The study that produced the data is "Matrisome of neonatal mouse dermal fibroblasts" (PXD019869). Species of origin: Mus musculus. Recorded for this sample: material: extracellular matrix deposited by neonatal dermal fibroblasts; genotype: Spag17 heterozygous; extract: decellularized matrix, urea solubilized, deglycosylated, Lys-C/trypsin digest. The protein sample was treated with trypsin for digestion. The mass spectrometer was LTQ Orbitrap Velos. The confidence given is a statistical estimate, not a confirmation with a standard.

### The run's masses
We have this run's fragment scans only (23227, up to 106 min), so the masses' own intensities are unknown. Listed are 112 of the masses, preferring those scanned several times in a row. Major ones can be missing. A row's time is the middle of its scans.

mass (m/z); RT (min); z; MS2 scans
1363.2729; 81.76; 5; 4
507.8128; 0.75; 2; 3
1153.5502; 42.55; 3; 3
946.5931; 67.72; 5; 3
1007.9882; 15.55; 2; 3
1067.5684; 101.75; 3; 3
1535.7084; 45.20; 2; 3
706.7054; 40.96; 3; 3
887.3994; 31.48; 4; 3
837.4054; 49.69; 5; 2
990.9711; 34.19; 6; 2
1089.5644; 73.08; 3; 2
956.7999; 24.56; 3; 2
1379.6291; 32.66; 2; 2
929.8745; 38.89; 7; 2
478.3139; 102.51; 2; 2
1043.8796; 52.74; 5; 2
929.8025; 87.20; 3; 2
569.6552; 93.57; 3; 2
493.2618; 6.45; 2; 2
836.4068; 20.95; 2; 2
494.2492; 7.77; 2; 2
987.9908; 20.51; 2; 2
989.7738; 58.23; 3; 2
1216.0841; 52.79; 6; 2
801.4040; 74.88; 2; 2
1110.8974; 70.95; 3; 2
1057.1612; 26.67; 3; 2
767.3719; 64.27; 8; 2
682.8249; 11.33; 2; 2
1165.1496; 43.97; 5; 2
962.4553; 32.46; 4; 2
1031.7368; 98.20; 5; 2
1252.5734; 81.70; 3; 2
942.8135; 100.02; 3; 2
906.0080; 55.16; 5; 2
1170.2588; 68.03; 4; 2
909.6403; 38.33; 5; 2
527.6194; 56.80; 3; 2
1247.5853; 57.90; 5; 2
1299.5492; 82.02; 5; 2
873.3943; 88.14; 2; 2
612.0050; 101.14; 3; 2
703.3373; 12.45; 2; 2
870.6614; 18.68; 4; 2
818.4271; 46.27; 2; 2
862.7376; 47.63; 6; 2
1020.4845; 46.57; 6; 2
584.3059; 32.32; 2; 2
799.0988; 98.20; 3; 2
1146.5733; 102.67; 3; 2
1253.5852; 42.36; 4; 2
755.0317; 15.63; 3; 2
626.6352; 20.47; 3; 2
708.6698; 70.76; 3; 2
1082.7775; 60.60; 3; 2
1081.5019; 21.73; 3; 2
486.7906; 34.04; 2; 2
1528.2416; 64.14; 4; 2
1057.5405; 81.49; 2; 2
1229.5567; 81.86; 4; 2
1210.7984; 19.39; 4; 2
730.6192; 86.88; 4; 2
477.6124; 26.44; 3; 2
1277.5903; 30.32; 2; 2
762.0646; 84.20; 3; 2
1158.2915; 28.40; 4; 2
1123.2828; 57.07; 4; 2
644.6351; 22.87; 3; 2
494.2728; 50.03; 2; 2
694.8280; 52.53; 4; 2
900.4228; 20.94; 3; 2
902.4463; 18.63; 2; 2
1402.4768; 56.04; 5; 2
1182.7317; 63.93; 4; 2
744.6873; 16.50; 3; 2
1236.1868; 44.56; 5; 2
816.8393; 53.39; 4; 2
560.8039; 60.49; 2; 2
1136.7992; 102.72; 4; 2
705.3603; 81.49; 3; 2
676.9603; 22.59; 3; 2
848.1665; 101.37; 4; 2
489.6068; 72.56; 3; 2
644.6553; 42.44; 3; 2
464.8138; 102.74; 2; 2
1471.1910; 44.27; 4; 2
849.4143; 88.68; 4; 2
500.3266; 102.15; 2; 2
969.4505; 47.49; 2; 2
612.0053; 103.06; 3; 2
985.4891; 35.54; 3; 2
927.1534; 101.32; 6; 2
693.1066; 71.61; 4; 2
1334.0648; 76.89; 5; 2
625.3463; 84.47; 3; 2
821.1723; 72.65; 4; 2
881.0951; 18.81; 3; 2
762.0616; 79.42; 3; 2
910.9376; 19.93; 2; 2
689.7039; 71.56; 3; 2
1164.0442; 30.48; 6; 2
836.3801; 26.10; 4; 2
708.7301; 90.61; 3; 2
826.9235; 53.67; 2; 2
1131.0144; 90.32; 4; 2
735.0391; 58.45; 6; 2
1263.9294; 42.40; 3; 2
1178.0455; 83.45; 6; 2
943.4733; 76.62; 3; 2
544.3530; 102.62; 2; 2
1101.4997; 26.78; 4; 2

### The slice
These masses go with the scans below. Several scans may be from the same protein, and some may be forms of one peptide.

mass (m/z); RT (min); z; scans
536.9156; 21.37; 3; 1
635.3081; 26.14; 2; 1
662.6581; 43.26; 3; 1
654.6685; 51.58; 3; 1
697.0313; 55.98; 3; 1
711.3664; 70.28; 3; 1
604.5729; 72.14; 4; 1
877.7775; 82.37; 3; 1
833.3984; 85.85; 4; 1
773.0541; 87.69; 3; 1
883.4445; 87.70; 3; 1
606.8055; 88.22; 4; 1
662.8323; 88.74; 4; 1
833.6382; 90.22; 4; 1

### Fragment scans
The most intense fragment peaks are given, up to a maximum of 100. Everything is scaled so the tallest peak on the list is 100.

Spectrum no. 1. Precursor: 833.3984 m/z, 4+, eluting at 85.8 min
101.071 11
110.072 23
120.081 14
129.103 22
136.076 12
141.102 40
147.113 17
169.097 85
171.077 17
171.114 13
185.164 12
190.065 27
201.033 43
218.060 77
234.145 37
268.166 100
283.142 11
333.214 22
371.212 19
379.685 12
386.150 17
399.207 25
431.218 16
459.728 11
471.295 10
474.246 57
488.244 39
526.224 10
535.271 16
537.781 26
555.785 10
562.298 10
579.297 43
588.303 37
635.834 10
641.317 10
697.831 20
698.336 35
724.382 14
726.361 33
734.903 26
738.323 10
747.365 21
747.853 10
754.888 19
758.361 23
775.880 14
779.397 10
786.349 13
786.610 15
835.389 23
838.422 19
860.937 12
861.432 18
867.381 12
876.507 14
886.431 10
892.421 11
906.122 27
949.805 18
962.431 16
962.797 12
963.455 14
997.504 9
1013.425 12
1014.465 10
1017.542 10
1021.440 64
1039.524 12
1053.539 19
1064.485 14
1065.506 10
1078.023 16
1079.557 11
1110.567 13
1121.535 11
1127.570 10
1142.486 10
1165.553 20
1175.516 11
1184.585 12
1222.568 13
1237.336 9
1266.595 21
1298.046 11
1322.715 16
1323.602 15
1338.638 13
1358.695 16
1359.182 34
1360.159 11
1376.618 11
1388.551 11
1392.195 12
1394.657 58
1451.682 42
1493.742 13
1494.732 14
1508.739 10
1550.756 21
Fragment assignments: y6 = 738.323 | y7 +E = 867.381 | y9 +FQ = 1142.486 | y11 +DM = 1388.551 | y17 2+ = 1021.440 | b7 = 838.422 | b8 2+ +H = 488.244 | b9 2+ +V = 537.781 | b10 2+ +T = 588.303 | y23-NH3 2+ = 1323.602 | b10-H2O 2+ = 579.297 | b11-H2O 2+ = 635.834 | b23-NH3 2+ = 1338.638 | imm. Q = 101.071 | imm. H = 110.072 | imm. F = 120.081 | imm. Y = 136.076
Peptide call: YRFLSNGHVTIPGQQDKDMFQETMEAMR as its M+1 isotope
Confidence in the match: 75%
Other contenders: none

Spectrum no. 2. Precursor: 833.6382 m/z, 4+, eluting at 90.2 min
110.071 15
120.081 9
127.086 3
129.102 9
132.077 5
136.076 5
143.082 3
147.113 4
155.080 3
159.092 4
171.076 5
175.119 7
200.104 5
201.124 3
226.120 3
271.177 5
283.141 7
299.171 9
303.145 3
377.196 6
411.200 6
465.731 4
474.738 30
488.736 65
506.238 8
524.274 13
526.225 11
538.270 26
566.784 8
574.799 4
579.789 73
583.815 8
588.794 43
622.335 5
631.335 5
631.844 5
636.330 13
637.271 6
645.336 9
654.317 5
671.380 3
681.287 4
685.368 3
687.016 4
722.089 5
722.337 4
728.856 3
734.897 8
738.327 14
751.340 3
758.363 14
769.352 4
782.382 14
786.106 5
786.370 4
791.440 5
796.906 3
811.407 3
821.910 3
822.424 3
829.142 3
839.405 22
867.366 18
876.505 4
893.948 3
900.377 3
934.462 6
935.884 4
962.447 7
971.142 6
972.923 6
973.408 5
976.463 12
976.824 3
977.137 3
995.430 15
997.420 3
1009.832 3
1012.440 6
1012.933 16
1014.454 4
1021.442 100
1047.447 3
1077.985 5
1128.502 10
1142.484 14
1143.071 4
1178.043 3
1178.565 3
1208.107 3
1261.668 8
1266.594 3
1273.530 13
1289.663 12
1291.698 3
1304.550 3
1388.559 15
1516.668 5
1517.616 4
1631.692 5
Fragment assignments: y1 +R = 175.119 | y3 +AM = 377.196 | y4 +E = 506.238 | y6 +TM = 738.327 | y7 +E = 867.366 | y8 +Q = 995.430 | y10 +MF = 1273.530 | y11 +D = 1388.559 | y12 +K = 1516.668 | y13 +D = 1631.692 | y16 2+ +GQQ = 972.923 | y17 2+ +P = 1021.442 | y18 2+ +I = 1077.985 | y19 2+ +T = 1128.502 | y20 2+ +V = 1178.043 | b6 = 782.382 | b7 +G = 839.405 | b8 +H = 976.463 | b8 2+ = 488.736 | b9 2+ +V = 538.270 | b10 2+ +T = 588.794 | b11 +I = 1289.663 | b11 2+ = 645.336 | y15-NH3 2+ = 935.884 | y17-H2O 2+ = 1012.440 | y17-NH3 2+ = 1012.933 | b2-NH3 = 303.145 | b7-H2O 2+ = 411.200 | b10-H2O 2+ = 579.789 | b11-H2O 2+ = 636.330 | a7 = 811.407 | a11 = 1261.668 | PG-CO internal = 127.086 | PG internal = 155.080 | LS internal = 201.124 | PGQ internal = 283.141 | PGQQD internal = 526.225 | PGQQDK internal = 654.317 | imm. H = 110.071 | imm. F = 120.081 | imm. Y = 136.076
Peptide call: YRFLSN[+0.9840]GHVTIPGQQDKDMFQETMEAMR as its M+1 isotope
Confidence in the match: 90%
Other contenders: none

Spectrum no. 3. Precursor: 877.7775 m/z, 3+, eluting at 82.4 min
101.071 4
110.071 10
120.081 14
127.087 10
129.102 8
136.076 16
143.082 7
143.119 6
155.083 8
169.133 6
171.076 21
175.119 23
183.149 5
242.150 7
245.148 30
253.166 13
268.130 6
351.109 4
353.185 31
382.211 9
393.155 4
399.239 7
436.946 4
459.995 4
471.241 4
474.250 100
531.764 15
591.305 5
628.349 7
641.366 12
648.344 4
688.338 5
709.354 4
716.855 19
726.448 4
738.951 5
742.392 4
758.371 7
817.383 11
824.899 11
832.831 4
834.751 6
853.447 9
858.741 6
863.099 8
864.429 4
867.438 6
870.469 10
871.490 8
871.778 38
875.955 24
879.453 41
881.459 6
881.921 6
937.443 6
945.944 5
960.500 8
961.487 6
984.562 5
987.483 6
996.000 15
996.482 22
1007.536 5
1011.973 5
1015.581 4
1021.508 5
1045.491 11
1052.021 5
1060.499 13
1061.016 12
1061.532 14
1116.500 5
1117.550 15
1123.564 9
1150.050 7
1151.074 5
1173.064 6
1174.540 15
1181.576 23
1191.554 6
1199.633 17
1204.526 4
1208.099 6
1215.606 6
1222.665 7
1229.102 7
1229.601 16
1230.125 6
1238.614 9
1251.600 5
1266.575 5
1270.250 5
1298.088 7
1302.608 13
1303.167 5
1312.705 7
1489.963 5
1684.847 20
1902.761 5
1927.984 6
Fragment assignments: y1 +R = 175.119 | y4 2+ +RAS = 245.148 | y6 2+ +SE = 353.185 | y8 2+ +LE = 474.250 | y9 2+ +D = 531.764 | y10 +E = 1191.554 | y12 2+ +LQ = 716.855 | y14 2+ +SE = 824.899 | y17 2+ +TQI = 996.000 | y18 2+ +E = 1060.499 | y20 2+ +EL = 1181.576 | b3 +IRE = 399.239 | b5 +LE = 641.366 | b7 +TQ = 870.469 | b10 +ISE = 1199.633 | b11 +L = 1312.705 | b14 +QED = 1684.847 | b21 2+ = 1229.102 | y6-NH3 = 688.338 | y7-NH3 = 817.383 | y9-NH3 = 1045.491 | y10-NH3 = 1174.540 | y11-NH3 = 1302.608 | y17-NH3 2+ = 987.483 | y20-NH3 2+ = 1173.064 | b2-NH3 = 253.166 | b2-NH3 2+ = 127.087 | b3-NH3 = 382.211 | b7-NH3 = 853.447 | b10-H2O 2+ = 591.305 | b11-NH3 2+ = 648.344 | prec-H2O 3+ = 871.778 | QI internal = 242.150 | imm. Q = 101.071 | b21 2+ iso1 = 1229.601
Peptide call: IRELETQISELQEDLESERASR
Confidence in the match: 99%
Other contenders: none

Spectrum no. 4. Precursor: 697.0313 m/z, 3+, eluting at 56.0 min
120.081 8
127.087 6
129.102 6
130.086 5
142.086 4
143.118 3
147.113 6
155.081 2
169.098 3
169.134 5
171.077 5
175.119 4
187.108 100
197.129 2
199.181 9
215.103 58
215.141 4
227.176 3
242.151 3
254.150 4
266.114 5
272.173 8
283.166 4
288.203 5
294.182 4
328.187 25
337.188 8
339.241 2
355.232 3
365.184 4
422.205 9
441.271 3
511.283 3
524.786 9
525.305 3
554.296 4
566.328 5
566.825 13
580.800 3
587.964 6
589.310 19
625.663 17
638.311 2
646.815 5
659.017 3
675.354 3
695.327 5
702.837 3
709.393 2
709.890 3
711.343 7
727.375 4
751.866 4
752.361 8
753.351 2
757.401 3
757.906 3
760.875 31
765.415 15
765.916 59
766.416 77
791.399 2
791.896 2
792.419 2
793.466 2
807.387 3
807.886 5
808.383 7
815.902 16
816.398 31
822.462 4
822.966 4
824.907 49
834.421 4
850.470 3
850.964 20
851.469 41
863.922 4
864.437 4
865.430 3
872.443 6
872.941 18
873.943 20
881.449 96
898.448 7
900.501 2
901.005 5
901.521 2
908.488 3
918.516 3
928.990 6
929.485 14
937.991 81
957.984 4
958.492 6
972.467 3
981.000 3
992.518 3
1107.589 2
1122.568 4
Fragment assignments: y1 +K = 147.113 | y2 +F = 294.182 | y8 2+ = 524.786 | y9 2+ +E = 589.310 | y11 2+ +ED = 711.343 | y12 2+ +V = 760.875 | y13 2+ +Q = 824.907 | y14 2+ +L = 881.449 | y15 2+ +L = 937.991 | y15 3+ = 625.663 | b2 +DV = 215.103 | b3 +L = 328.187 | b4 +L = 441.271 | b14 2+ = 834.421 | b15 2+ +Q = 898.448 | y1-H2O = 129.102 | y1-NH3 = 130.086 | y9-NH3 2+ = 580.800 | y10-NH3 2+ = 638.311 | y12-H2O 2+ = 751.866 | y12-NH3 2+ = 752.361 | y13-H2O 2+ = 815.902 | y13-NH3 2+ = 816.398 | y14-H2O 2+ = 872.443 | y14-NH3 2+ = 872.941 | y15-H2O 2+ = 928.990 | y15-NH3 2+ = 929.485 | a2 = 187.108 | LL-CO internal = 199.181 | LL internal = 227.176 | LQ internal = 242.151 | LLQ internal = 355.232 | imm. F = 120.081
Peptide call: DVLLQVEDERRNAEQFK
Confidence in the match: 99%
Other contenders: none

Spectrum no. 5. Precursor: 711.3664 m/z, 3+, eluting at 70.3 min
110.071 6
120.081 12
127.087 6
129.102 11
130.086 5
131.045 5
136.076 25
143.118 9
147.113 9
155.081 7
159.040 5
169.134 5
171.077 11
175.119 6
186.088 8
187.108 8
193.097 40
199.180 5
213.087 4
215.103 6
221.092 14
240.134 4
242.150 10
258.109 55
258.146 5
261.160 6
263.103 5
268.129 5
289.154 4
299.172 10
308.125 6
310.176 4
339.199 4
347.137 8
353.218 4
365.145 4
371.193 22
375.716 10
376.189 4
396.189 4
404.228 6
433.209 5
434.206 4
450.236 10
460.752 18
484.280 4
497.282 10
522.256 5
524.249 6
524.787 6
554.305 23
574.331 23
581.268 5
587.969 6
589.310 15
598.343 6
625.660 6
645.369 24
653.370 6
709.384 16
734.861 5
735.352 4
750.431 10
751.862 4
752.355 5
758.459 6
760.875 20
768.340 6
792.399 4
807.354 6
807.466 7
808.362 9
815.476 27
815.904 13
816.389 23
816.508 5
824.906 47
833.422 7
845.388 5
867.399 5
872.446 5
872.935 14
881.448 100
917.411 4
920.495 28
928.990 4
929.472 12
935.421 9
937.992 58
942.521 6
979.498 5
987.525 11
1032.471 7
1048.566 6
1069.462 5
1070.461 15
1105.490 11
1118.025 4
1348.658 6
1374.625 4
Compared with scan 4, the neutral mass is about 43.01 Da heavier. The peaks in common include that scan's y1, y8 2+, y9 2+, y12 2+, y13 2+, y14 2+, y15 2+ and y15 3+. Shifted by that mass: scan 4's b2 to 258.109, b3 to 371.193, b4 to 484.280.
Fragment assignments: y1 +K = 147.113 | y8 = 1048.566 | y8 2+ = 524.787 | y9 2+ +E = 589.310 | y12 2+ +VED = 760.875 | y13 2+ +Q = 824.906 | y14 2+ +L = 881.448 | y14 3+ = 587.969 | y15 2+ +L = 937.992 | y15 3+ = 625.660 | y16 2+ +V = 987.525 | b1 +[+43.0058]-D = 159.040 | b2 +V = 258.109 | b3 +L = 371.193 | b4 +L = 484.280 | y1-H2O = 129.102 | y1-NH3 = 130.086 | y3-H2O = 404.228 | y13-H2O 2+ = 815.904 | y13-NH3 2+ = 816.389 | y14-H2O 2+ = 872.446 | y14-NH3 2+ = 872.935 | y15-H2O 2+ = 928.990 | y15-NH3 2+ = 929.472 | a1 = 131.045 | NA internal = 186.088 | LQ internal = 242.150 | imm. F = 120.081
Peptide call: [+43.0058]-DVLLQVEDERRNAEQFK
Confidence in the match: 85%
Other contenders: none

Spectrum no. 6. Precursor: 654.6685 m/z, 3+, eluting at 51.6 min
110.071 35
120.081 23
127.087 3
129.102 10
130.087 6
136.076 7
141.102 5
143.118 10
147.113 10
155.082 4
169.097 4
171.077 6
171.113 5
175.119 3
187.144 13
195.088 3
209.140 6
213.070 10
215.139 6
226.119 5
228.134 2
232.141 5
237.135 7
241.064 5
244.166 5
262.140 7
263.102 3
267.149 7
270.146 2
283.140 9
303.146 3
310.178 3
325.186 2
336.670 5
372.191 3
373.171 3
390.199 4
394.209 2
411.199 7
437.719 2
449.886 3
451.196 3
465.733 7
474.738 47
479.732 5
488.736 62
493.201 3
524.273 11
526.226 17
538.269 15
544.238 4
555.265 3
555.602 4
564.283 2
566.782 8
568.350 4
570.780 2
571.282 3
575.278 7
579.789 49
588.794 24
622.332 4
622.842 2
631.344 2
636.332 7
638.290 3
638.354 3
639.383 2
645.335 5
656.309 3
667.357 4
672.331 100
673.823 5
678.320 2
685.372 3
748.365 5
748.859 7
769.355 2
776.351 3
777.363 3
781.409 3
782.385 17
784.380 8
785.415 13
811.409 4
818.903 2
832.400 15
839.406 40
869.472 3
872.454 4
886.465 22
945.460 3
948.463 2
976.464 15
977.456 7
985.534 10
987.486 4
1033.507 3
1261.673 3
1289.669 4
Fragment assignments: y1 +K = 147.113 | y2 +D = 262.140 | y3 +Q = 390.199 | y5 +GQ = 575.278 | y6 +P = 672.331 | y6 2+ = 336.670 | y7 +I = 785.415 | y8 +T = 886.465 | y9 +V = 985.534 | b5 = 667.357 | b6 +N[+0.9840] = 782.385 | b7 +G = 839.406 | b8 +H = 976.464 | b8 2+ = 488.736 | b9 2+ +V = 538.269 | b10 2+ +T = 588.794 | b11 +I = 1289.669 | b11 2+ = 645.335 | y1-H2O = 129.102 | y1-NH3 = 130.087 | y3-H2O = 372.191 | y3-NH3 = 373.171 | b2-NH3 = 303.146 | b7-H2O 2+ = 411.199 | b8-H2O 2+ = 479.732 | b10-H2O 2+ = 579.789 | b11-H2O 2+ = 636.332 | a7 = 811.409 | a11 = 1261.673 | PG-CO internal = 127.087 | PG internal = 155.082 | TI-CO internal = 187.144 | GH internal = 195.088 | HV-CO internal = 209.140 | TI internal = 215.139 | HV internal = 237.135 | PGQ internal = 283.140 | PGQQD internal = 526.226 | imm. H = 110.071 | imm. F = 120.081 | imm. Y = 136.076
Peptide call: YRFLSN[+0.9840]GHVTIPGQQDK as its M+1 isotope
Confidence in the match: 90%
Other contenders: none

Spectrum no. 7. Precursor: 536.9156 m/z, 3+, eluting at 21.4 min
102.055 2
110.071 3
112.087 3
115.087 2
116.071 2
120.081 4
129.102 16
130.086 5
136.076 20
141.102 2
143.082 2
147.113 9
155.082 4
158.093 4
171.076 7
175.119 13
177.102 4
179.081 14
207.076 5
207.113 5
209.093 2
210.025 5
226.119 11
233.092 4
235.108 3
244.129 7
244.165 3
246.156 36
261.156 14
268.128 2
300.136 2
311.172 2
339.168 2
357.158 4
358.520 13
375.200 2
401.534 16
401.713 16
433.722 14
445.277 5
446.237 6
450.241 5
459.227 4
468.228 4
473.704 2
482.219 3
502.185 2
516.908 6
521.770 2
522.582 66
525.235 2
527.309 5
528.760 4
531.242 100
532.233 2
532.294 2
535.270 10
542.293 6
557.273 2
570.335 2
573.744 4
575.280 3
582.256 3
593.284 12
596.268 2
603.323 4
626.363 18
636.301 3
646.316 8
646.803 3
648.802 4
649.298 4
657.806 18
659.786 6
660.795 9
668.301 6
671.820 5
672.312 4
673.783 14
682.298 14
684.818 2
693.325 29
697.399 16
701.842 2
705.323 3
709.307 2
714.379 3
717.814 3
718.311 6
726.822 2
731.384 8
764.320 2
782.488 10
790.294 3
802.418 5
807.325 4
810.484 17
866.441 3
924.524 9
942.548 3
Fragment assignments: y1 +R = 175.119 | y2 +A = 246.156 | y3 +E = 375.200 | y4 +A = 446.237 | y5 +E = 575.280 | y6 +A = 646.316 | y7 +R = 802.418 | y7 2+ = 401.713 | y8 2+ +D = 459.227 | y10 3+ +ER = 401.534 | y12 2+ +AE = 701.842 | y12 3+ = 468.228 | b1 +[+43.0058]-Y = 207.076 | b6 = 807.325 | b7 2+ +R = 482.219 | b9 2+ +AE = 582.256 | b11 2+ +AE = 682.298 | b12 2+ +A = 717.814 | y1-NH3 = 158.093 | y5-H2O = 557.273 | y9-NH3 2+ = 528.760 | y10-NH3 2+ = 593.284 | y11-NH3 2+ = 657.806 | y12-NH3 2+ = 693.325 | b6-NH3 = 790.294 | b7-NH3 2+ = 473.704 | b9-NH3 2+ = 573.744 | b11-NH3 2+ = 673.783 | b12-NH3 2+ = 709.307 | a1 = 179.081 | prec-NH3 3+ = 531.242 | imm. E = 102.055 | imm. R-NH3 = 112.087 | imm. Y = 136.076
Peptide call: [+43.0058]-YAEERDRAEAEAR
Confidence in the match: 90%
Other contenders: none

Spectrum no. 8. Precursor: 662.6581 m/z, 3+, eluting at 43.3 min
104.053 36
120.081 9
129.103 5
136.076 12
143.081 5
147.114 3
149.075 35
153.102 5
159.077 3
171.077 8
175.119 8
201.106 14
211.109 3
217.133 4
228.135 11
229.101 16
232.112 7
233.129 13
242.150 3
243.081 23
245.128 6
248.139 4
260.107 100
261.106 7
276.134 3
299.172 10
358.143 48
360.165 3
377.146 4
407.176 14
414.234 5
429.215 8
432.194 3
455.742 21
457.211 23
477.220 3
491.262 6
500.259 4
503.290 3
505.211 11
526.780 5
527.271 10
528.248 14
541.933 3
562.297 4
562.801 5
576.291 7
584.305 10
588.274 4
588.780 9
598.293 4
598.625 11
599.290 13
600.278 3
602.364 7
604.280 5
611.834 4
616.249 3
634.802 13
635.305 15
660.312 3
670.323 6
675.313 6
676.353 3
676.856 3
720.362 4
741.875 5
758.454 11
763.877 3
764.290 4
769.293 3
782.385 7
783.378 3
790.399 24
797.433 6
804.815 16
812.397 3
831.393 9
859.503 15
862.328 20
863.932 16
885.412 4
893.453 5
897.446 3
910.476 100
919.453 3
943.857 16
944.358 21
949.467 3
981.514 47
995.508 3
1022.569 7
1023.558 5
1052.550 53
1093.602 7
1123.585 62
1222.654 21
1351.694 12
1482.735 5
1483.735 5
Fragment assignments: y1 +K = 147.114 | y4 +PP[+15.9949]G = 414.234 | y6 +P[+15.9949]G = 584.305 | y8 +GR = 797.433 | y9 +P[+15.9949] = 910.476 | y9 2+ = 455.742 | y10 +A = 981.514 | y10 2+ = 491.262 | y11 +A = 1052.550 | y11 2+ = 526.780 | y12 +A = 1123.585 | y12 2+ = 562.297 | y13 +V = 1222.654 | y13 2+ = 611.834 | y14 +E = 1351.694 | y14 2+ = 676.353 | y15 +M = 1482.735 | y15 2+ = 741.875 | y16 2+ +P = 790.399 | y16 3+ = 527.271 | y17 2+ +F = 863.932 | y17 3+ = 576.291 | b2 +MQ = 260.107 | b3 +F = 407.176 | y1-H2O = 129.103 | y3-H2O = 299.172 | y9-NH3 = 893.453 | y18-NH3 2+ = 919.453 | b2-NH3 = 243.081 | a2 = 232.112 | AA internal = 143.081 | P[+15.9949]G internal = 171.077 | PM-CO internal = 201.106 | PP[+15.9949] internal = 211.109 | FP-CO internal = 217.133 | PM internal = 229.101 | VAA internal = 242.150 | FP internal = 245.128 | QF-CO internal = 248.139 | QF internal = 276.134 | PME internal = 358.143 | PMEV internal = 457.211 | FPME internal = 505.211 | PMEVA internal = 528.248 | PMEVAA internal = 599.290 | imm. M = 104.053 | imm. F = 120.081 | y12 2+ iso1 = 562.801 | y14 2+ iso1 = 676.856 | y15 iso1 = 1483.735
Peptide call: MQFPMEVAAAP[+15.9949]GRP[+15.9949]GPP[+15.9949]GK
Confidence in the match: 75%
Other contenders: none

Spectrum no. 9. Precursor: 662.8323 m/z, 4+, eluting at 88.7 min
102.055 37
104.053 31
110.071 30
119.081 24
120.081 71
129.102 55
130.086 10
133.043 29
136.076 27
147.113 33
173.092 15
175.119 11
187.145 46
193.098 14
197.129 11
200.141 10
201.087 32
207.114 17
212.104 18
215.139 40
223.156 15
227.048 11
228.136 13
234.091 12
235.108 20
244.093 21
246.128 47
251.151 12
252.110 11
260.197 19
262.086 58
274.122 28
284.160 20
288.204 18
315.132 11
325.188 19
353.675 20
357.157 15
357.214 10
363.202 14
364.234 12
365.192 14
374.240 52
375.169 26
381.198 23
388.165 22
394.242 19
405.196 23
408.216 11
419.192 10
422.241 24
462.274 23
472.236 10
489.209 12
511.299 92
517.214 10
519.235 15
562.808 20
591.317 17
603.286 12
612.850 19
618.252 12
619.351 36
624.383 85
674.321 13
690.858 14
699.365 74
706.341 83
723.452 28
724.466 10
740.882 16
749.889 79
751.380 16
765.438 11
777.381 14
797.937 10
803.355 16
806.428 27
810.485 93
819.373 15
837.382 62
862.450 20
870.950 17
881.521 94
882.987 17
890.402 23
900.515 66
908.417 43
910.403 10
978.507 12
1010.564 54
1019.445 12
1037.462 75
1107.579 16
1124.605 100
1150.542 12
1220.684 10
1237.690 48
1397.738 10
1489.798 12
Fragment assignments: y1 +K = 147.113 | y2 +L = 260.197 | y3 +N = 374.240 | y4 +H = 511.299 | y5 +L = 624.383 | y6 +V = 723.452 | y7 +S = 810.485 | y8 +A = 881.521 | y9 +E = 1010.564 | y10 +N = 1124.605 | y10 2+ = 562.808 | y11 +L = 1237.690 | y11 2+ = 619.351 | y12 2+ +C[+57.0215] = 699.365 | y13 2+ +T = 749.889 | y14 2+ +L = 806.428 | y15 2+ +E = 870.950 | b2 +FS = 235.108 | b3 +K = 363.202 | b4 +V = 462.274 | b5 +E = 591.317 | b6 +D = 706.341 | b6 2+ = 353.675 | b7 +M = 837.382 | b7 2+ = 419.192 | b8 +A = 908.417 | b9 +E = 1037.462 | b9 2+ = 519.235 | b10 +L = 1150.542 | y1-H2O = 129.102 | y1-NH3 = 130.086 | y3-NH3 = 357.214 | y10-NH3 = 1107.579 | y12-NH3 2+ = 690.858 | y13-H2O 2+ = 740.882 | b7-H2O = 819.373 | b8-H2O = 890.402 | b9-H2O = 1019.445 | a2 = 207.114 | AE-CO internal = 173.092 | LT-CO internal = 187.145 | LT-H2O internal = 197.129 | LN-CO internal = 200.141 | AE internal = 201.087 | LT internal = 215.139 | LH-CO internal = 223.156 | LN internal = 228.136 | TC[+57.0215]-CO internal = 234.091 | NE internal = 244.093 | C[+57.0215]L-CO internal = 246.128 | LH internal = 251.151 | HN internal = 252.110 | TC[+57.0215] internal = 262.086 | C[+57.0215]L internal = 274.122 | NEA internal = 315.132 | LTC[+57.0215]-H2O internal = 357.157 | LHN internal = 365.192 | LTC[+57.0215] internal = 375.169 | C[+57.0215]LN internal = 388.165 | imm. E = 102.055 | imm. M = 104.053 | imm. H = 110.071 | imm. F = 120.081 | imm. C(cam) = 133.043
Peptide call: FSKVEDMAELTC[+57.0215]LNEASVLHNLK
Confidence in the match: 99%
Other contenders: none

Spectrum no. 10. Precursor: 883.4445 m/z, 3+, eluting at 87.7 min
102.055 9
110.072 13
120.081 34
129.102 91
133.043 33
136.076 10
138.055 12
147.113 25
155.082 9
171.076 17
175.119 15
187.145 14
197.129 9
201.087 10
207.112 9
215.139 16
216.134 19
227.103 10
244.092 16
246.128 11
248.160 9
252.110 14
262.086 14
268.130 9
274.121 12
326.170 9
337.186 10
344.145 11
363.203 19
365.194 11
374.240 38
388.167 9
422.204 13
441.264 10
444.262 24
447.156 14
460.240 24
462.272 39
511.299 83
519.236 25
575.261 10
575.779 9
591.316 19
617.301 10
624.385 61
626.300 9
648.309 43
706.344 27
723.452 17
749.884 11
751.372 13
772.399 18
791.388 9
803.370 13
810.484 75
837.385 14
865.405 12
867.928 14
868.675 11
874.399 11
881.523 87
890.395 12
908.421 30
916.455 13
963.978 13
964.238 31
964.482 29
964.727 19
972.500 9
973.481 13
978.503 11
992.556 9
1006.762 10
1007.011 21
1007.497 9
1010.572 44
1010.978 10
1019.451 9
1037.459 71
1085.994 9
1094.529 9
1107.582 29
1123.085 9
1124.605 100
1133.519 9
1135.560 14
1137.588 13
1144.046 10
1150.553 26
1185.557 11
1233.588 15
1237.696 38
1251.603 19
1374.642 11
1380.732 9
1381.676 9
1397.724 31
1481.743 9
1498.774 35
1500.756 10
Same neutral mass as scan 9, at another charge. The peaks in common include that scan's y5, y6, y7, y8, y9, y10, y11 and y13 2+.
Fragment assignments: y1 +K = 147.113 | y3 +NL = 374.240 | y4 +H = 511.299 | y5 +L = 624.385 | y6 +V = 723.452 | y7 +S = 810.484 | y8 +A = 881.523 | y8 2+ = 441.264 | y9 +E = 1010.572 | y10 +N = 1124.605 | y11 +L = 1237.696 | y12 +C[+57.0215] = 1397.724 | y13 +T = 1498.774 | y13 2+ = 749.884 | b3 +FSK = 363.203 | b4 +V = 462.272 | b5 +E = 591.316 | b6 +D = 706.344 | b7 +M = 837.385 | b8 +A = 908.421 | b9 +E = 1037.459 | b9 2+ = 519.236 | b10 +L = 1150.553 | b10 2+ = 575.779 | b11 +T = 1251.603 | b11 2+ = 626.300 | y1-H2O = 129.102 | y9-H2O = 992.556 | y10-NH3 = 1107.582 | y13-NH3 = 1481.743 | b4-H2O = 444.262 | b9-H2O = 1019.451 | b10-NH3 = 1133.519 | b11-H2O = 1233.588 | b11-H2O 2+ = 617.301 | a2 = 207.112 | LT-CO internal = 187.145 | LT-H2O internal = 197.129 | AE internal = 201.087 | LT internal = 215.139 | SK internal = 216.134 | NE internal = 244.092 | C[+57.0215]L-CO internal = 246.128 | HN internal = 252.110 | TC[+57.0215] internal = 262.086 | C[+57.0215]L internal = 274.121 | VED internal = 344.145 | LHN internal = 365.194 | C[+57.0215]LN internal = 388.167 | EDMA internal = 447.156 | imm. E = 102.055 | imm. H = 110.072 | imm. F = 120.081 | imm. C(cam) = 133.043
Peptide call: FSKVEDMAELTC[+57.0215]LNEASVLHNLK
Confidence in the match: 99%
Other contenders: none

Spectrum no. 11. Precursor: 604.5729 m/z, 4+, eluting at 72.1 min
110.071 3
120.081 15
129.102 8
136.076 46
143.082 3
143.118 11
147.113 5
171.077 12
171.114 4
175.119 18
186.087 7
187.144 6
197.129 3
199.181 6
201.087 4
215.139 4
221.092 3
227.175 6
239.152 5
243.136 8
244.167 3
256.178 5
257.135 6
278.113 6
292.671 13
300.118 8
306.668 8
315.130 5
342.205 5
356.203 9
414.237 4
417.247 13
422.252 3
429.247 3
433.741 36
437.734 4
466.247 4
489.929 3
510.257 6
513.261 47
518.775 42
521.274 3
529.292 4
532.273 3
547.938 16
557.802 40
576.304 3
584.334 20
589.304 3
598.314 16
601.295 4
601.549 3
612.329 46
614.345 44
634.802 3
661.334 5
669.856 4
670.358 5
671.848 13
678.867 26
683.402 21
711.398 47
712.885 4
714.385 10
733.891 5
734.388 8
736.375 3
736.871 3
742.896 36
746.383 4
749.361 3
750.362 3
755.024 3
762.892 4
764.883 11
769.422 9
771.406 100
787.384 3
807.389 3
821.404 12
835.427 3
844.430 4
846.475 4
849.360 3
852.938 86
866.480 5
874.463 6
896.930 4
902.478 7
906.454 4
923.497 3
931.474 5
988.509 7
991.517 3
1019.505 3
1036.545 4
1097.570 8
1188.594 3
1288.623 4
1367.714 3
Fragment assignments: y1 +R = 175.119 | y3 +LE = 417.247 | y4 +D = 532.273 | y8 2+ = 529.292 | y9 2+ +G = 557.802 | y10 2+ +I = 614.345 | y11 2+ +E = 678.867 | y12 2+ +A = 714.385 | y13 2+ +G = 742.896 | y14 2+ +G = 771.406 | y15 2+ +Y = 852.938 | y16 2+ +V = 902.478 | b2 +VR = 256.178 | b4 +PC[+57.0215] = 513.261 | b4 2+ = 257.135 | b5 +V = 612.329 | b5 2+ = 306.668 | b6 +V = 711.398 | b6 2+ = 356.203 | b7 +Y = 874.463 | b7 2+ = 437.734 | b8 +G = 931.474 | b8 2+ = 466.247 | b9 +G = 988.509 | b11 +AE = 1188.594 | y5-H2O = 670.358 | y9-NH3 = 1097.570 | y11-H2O 2+ = 669.856 | y13-H2O 2+ = 733.891 | y13-NH3 2+ = 734.388 | y14-NH3 2+ = 762.892 | y15-NH3 2+ = 844.430 | b2-NH3 = 239.152 | b2-NH3 2+ = 120.081 | b10-H2O 2+ = 521.274 | a5 = 584.334 | a6 = 683.402 | IG-CO internal = 143.118 | IG internal = 171.114 | GQ internal = 186.087 | AE internal = 201.087 | EI-CO internal = 215.139 | YG internal = 221.092 | EI internal = 243.136 | YGG internal = 278.113 | GGAE internal = 315.130 | imm. Y = 136.076
Peptide call: VRPC[+57.0215]VVYGGAEIGQQIRDLER
Confidence in the match: 99%
Other contenders: none

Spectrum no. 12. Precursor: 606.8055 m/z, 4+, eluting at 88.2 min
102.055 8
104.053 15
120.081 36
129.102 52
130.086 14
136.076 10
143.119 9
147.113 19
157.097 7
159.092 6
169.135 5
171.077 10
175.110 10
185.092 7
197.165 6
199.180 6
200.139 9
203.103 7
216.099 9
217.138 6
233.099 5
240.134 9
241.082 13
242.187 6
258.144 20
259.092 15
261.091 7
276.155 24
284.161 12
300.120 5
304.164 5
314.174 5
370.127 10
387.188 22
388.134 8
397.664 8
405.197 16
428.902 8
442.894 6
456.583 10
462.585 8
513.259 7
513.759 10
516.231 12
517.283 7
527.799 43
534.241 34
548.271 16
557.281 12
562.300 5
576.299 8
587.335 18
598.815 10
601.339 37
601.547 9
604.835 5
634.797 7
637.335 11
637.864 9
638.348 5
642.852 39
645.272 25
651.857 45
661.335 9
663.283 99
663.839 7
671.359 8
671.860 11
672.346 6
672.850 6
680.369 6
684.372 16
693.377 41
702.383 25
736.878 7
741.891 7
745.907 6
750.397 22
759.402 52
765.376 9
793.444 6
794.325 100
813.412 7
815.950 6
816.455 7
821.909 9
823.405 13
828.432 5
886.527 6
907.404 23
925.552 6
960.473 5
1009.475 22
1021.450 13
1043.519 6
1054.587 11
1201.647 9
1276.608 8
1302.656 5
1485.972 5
Fragment assignments: y1 +K = 147.113 | y2 +E = 276.155 | y3 +E = 405.197 | y3 2+ = 203.103 | y4 +E = 534.241 | y5 +E = 663.283 | y6 +M = 794.325 | y6 2+ = 397.664 | y7 +L = 907.404 | y8 +N = 1021.450 | b2 +KL = 242.187 | b8 = 925.552 | b9 +E = 1054.587 | b9 2+ = 527.799 | b10 +F = 1201.647 | b10 2+ = 601.339 | b11 2+ +T = 651.857 | b12 2+ +T = 702.383 | b13 2+ +N = 759.402 | b14 2+ +L = 815.950 | y1-H2O = 129.102 | y1-NH3 = 130.086 | y2-H2O = 258.144 | y3-H2O = 387.188 | y4-H2O = 516.231 | y5-H2O = 645.272 | b3-H2O 2+ = 169.135 | b11-H2O 2+ = 642.852 | b12-H2O 2+ = 693.377 | b13-H2O 2+ = 750.397 | TN internal = 216.099 | EE-H2O internal = 241.082 | EE internal = 259.092 | ME internal = 261.091 | EEE-H2O internal = 370.127 | EEE internal = 388.134 | imm. E = 102.055 | imm. M = 104.053 | imm. F = 120.081 | b14 2+ iso1 = 816.455
Peptide call: KLLEDRVAEFTTNLMEEEEK
Confidence in the match: 99%
Other contenders: none

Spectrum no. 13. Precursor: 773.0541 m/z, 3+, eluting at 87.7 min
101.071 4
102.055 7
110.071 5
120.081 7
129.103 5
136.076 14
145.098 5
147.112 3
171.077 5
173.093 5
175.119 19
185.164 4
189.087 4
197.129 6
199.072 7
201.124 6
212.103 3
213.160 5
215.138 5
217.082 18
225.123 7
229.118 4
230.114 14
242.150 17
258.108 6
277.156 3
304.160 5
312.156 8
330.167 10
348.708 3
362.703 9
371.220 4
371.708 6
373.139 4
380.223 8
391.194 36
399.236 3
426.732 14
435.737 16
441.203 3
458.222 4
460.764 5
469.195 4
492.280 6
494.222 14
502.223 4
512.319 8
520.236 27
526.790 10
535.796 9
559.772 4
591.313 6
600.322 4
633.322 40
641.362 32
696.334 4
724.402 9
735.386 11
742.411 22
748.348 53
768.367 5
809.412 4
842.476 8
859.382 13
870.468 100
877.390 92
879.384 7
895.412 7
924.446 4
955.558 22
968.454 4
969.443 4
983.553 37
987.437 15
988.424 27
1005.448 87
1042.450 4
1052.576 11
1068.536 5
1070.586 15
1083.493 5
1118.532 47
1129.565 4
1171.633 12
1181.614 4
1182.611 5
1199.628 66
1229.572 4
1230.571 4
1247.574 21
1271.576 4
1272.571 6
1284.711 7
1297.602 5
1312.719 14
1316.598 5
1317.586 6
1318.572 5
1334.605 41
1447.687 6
Relative to scan 3, this peptide measures about 314.17 Da lighter. Recurring here: scan 3's b3, b5, b7, b10, b11 and y1. Shifted by that mass, divided by the ion's charge: scan 3's y10 to 877.390 (y7 here), y12 2+ to 559.772 (y9 2+ here).
Fragment assignments: y1 +R = 175.119 | y2 +E = 304.160 | y3 +S = 391.194 | y4 +E = 520.236 | y5 +L = 633.322 | y6 +D = 748.348 | y7 +E = 877.390 | y8 +Q = 1005.448 | y9 +L = 1118.532 | y9 2+ = 559.772 | y10 +E = 1247.574 | y11 +S = 1334.605 | y12 +I = 1447.687 | b3 +IRE = 399.236 | b4 +L = 512.319 | b5 +E = 641.362 | b6 +T = 742.411 | b6 2+ = 371.708 | b7 +Q = 870.468 | b7 2+ = 435.737 | b8 +I = 983.553 | b8 2+ = 492.280 | b9 +S = 1070.586 | b9 2+ = 535.796 | b10 +E = 1199.628 | b10 2+ = 600.322 | b11 +L = 1312.719 | y4-H2O = 502.223 | y7-H2O = 859.382 | y8-H2O = 987.437 | y8-NH3 = 988.424 | y8-H2O 2+ = 494.222 | y10-H2O = 1229.572 | y11-H2O = 1316.598 | y11-NH3 = 1317.586 | b6-H2O = 724.402 | b6-H2O 2+ = 362.703 | b7-H2O 2+ = 426.732 | b9-H2O = 1052.576 | b9-H2O 2+ = 526.790 | b10-H2O = 1181.614 | b10-NH3 = 1182.611 | b10-H2O 2+ = 591.313 | a7 = 842.476 | a8 = 955.558 | a10 = 1171.633 | a11 = 1284.711 | SE-CO internal = 189.087 | SE-H2O internal = 199.072 | IS internal = 201.124 | TQ-H2O internal = 212.103 | SE internal = 217.082 | DL internal = 229.118 | TQ internal = 230.114 | QI internal = 242.150 | QE internal = 258.108 | ISE-H2O internal = 312.156 | ISE internal = 330.167 | QISE internal = 458.222 | imm. Q = 101.071 | imm. E = 102.055 | y10-H2O iso1 = 1230.571
Peptide call: IRELETQISELQEDLESER
Confidence in the match: 99%
Other contenders: none

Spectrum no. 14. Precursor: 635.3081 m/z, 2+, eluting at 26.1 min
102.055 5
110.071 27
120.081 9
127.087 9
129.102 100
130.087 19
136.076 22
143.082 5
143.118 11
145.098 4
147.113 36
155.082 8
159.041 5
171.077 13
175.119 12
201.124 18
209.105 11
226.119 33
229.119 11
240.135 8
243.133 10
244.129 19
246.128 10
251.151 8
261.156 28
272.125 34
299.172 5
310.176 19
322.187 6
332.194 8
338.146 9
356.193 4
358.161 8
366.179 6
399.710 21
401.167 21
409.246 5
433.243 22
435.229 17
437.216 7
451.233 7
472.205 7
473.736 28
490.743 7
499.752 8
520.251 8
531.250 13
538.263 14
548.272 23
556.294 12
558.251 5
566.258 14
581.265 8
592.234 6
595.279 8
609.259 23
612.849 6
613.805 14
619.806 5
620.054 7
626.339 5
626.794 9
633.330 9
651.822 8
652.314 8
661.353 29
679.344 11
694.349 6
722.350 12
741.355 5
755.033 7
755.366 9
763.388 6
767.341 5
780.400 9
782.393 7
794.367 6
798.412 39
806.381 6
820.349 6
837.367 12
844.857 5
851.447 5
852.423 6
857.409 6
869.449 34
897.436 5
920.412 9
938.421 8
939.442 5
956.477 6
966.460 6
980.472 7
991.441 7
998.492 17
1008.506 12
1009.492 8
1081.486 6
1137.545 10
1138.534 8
Fragment assignments: y1 +K = 147.113 | y2 +N = 261.156 | y3 +A = 332.194 | y4 +T = 433.243 | y5 +D = 548.272 | y6 +I = 661.353 | y7 +H = 798.412 | y7 2+ = 399.710 | y8 +A = 869.449 | y8 2+ = 435.229 | y9 +E = 998.492 | y9 2+ = 499.752 | y10 2+ +L = 556.294 | b1 +[+43.0058]-D = 159.041 | b2 +L = 272.125 | b3 +E = 401.167 | b4 +A = 472.205 | b5 +H = 609.259 | b6 +I = 722.350 | b8 +DT = 938.421 | y1-H2O = 129.102 | y1-NH3 = 130.087 | y7-H2O = 780.400 | y8-H2O = 851.447 | y8-NH3 = 852.423 | y9-H2O 2+ = 490.743 | b8-H2O = 920.412 | a2 = 244.129 | a6 = 694.349 | prec-NH3 2+ = 626.794 | ID-CO internal = 201.124 | AH internal = 209.105 | ID internal = 229.119 | LE internal = 243.133 | HI internal = 251.151 | AHI internal = 322.187 | EAH internal = 338.146 | HID internal = 366.179 | AHID internal = 437.216 | LEAH internal = 451.233 | imm. E = 102.055 | imm. H = 110.071
Peptide call: [+43.0058]-DLEAHIDTANK
Confidence in the match: 90%
Other contenders: none

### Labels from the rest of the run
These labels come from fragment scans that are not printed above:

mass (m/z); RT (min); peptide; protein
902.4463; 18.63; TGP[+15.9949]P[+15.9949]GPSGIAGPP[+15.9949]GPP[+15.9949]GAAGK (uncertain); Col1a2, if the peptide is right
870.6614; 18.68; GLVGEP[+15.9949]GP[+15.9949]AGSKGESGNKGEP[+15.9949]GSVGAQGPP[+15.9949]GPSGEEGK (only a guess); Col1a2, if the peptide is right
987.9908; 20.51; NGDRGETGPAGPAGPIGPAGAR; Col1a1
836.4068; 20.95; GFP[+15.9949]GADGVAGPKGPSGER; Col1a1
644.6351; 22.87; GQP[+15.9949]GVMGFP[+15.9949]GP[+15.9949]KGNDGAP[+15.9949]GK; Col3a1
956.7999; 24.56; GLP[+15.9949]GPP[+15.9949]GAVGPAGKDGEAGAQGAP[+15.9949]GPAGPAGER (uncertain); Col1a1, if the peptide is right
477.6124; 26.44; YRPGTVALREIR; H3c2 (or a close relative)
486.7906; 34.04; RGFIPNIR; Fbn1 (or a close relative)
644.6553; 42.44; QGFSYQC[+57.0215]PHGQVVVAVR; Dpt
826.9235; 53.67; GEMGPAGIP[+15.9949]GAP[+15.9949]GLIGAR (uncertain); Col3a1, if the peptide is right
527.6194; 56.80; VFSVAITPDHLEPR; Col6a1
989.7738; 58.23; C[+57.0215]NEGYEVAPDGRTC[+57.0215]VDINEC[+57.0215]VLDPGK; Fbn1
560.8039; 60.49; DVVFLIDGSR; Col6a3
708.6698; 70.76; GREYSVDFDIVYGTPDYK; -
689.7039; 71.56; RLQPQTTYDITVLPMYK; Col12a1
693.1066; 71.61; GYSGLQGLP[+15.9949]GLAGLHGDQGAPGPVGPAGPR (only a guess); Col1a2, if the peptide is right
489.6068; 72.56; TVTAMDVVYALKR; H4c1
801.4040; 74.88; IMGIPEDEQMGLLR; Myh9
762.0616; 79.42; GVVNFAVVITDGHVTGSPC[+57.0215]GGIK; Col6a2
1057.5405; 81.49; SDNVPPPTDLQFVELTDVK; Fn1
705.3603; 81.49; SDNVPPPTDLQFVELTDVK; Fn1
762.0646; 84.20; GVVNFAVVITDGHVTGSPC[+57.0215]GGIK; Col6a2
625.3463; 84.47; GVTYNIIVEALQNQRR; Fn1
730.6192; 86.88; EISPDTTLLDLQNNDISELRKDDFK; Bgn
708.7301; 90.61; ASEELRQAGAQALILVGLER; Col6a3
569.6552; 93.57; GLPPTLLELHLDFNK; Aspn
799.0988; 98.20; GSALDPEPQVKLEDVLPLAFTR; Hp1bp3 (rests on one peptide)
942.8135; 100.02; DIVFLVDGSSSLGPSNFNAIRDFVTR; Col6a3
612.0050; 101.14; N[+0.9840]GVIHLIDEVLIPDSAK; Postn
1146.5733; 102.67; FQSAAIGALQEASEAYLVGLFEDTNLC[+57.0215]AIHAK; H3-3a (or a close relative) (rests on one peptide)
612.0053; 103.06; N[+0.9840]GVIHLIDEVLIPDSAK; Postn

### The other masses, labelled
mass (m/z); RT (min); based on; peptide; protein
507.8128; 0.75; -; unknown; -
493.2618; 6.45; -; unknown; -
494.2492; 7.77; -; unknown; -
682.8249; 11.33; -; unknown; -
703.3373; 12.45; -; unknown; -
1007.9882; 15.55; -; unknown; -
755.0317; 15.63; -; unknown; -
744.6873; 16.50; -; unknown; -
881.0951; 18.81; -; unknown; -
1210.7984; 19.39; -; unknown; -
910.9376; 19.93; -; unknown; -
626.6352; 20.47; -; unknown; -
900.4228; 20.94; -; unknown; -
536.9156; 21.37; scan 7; [+43.0058]-YAEERDRAEAEAR; Myh9 (or a close relative)
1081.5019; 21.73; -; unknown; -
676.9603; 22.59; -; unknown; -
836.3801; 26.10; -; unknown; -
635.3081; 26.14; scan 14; [+43.0058]-DLEAHIDTANK; Myh9
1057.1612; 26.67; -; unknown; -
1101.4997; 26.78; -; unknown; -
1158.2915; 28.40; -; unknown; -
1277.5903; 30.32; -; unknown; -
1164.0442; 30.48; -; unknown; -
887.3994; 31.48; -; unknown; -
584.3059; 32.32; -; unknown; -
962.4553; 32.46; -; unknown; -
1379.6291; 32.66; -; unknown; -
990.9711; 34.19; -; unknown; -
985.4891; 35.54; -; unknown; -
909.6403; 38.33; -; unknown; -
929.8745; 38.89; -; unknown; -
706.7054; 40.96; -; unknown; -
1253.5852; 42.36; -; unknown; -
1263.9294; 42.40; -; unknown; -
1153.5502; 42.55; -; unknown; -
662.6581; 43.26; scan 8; MQFPMEVAAAP[+15.9949]GRP[+15.9949]GPP[+15.9949]GK (uncertain); Col16a1, if the peptide is right
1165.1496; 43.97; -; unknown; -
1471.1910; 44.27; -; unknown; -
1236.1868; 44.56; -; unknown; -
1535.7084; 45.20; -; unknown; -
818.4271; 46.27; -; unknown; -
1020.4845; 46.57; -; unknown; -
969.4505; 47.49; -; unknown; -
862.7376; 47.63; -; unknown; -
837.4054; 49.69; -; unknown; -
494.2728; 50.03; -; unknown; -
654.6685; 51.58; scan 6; YRFLSN[+0.9840]GHVTIPGQQDK as its M+1 isotope; Myh9
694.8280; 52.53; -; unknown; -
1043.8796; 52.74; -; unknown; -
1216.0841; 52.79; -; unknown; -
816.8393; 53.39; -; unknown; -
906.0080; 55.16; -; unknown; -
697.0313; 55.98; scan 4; DVLLQVEDERRNAEQFK; Myh9
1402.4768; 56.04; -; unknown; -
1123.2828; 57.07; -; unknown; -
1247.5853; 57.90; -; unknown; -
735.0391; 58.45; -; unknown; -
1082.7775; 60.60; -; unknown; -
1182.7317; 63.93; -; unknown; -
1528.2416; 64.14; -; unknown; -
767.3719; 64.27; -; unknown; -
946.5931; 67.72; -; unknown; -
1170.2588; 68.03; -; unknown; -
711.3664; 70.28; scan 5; [+43.0058]-DVLLQVEDERRNAEQFK; Myh9
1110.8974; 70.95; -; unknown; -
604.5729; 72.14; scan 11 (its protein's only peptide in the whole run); VRPC[+57.0215]VVYGGAEIGQQIRDLER; Ddx3x (rests on one peptide)
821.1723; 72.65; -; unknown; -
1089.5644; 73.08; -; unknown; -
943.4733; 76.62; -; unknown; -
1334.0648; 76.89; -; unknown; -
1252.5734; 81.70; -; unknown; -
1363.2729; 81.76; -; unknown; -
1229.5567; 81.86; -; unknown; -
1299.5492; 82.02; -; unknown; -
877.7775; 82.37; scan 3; IRELETQISELQEDLESERASR; Myh9
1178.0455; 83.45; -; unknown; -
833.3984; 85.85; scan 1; YRFLSNGHVTIPGQQDKDMFQETMEAMR as its M+1 isotope (uncertain); Myh9, if the peptide is right
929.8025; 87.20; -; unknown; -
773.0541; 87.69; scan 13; IRELETQISELQEDLESER; Myh9
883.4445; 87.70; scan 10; FSKVEDMAELTC[+57.0215]LNEASVLHNLK; Myh9 (or a close relative)
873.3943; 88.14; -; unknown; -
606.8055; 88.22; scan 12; KLLEDRVAEFTTNLMEEEEK; Myh9
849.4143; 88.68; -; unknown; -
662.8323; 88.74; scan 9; FSKVEDMAELTC[+57.0215]LNEASVLHNLK; Myh9 (or a close relative)
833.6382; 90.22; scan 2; YRFLSN[+0.9840]GHVTIPGQQDKDMFQETMEAMR as its M+1 isotope; Myh9
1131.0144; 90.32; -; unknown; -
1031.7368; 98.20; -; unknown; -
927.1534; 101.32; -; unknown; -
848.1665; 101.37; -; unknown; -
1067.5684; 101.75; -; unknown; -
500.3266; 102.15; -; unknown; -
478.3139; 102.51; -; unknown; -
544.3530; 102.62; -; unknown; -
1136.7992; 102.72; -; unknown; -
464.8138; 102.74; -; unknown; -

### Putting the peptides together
- Scans 2, 3, 4, 5, 6, 7, 9, 10, 12, 13 and 14: 9 peptides of Myosin-9 (Myh9, Q8VDD5). These scans cover residues 80-102, 300-327, 995-1014, 1106-1127, 1460-1472, 1621-1631 and 1846-1862 of its 1960 residues. 2 of the peptides could also come from a close relative. Scan 1 may belong here too.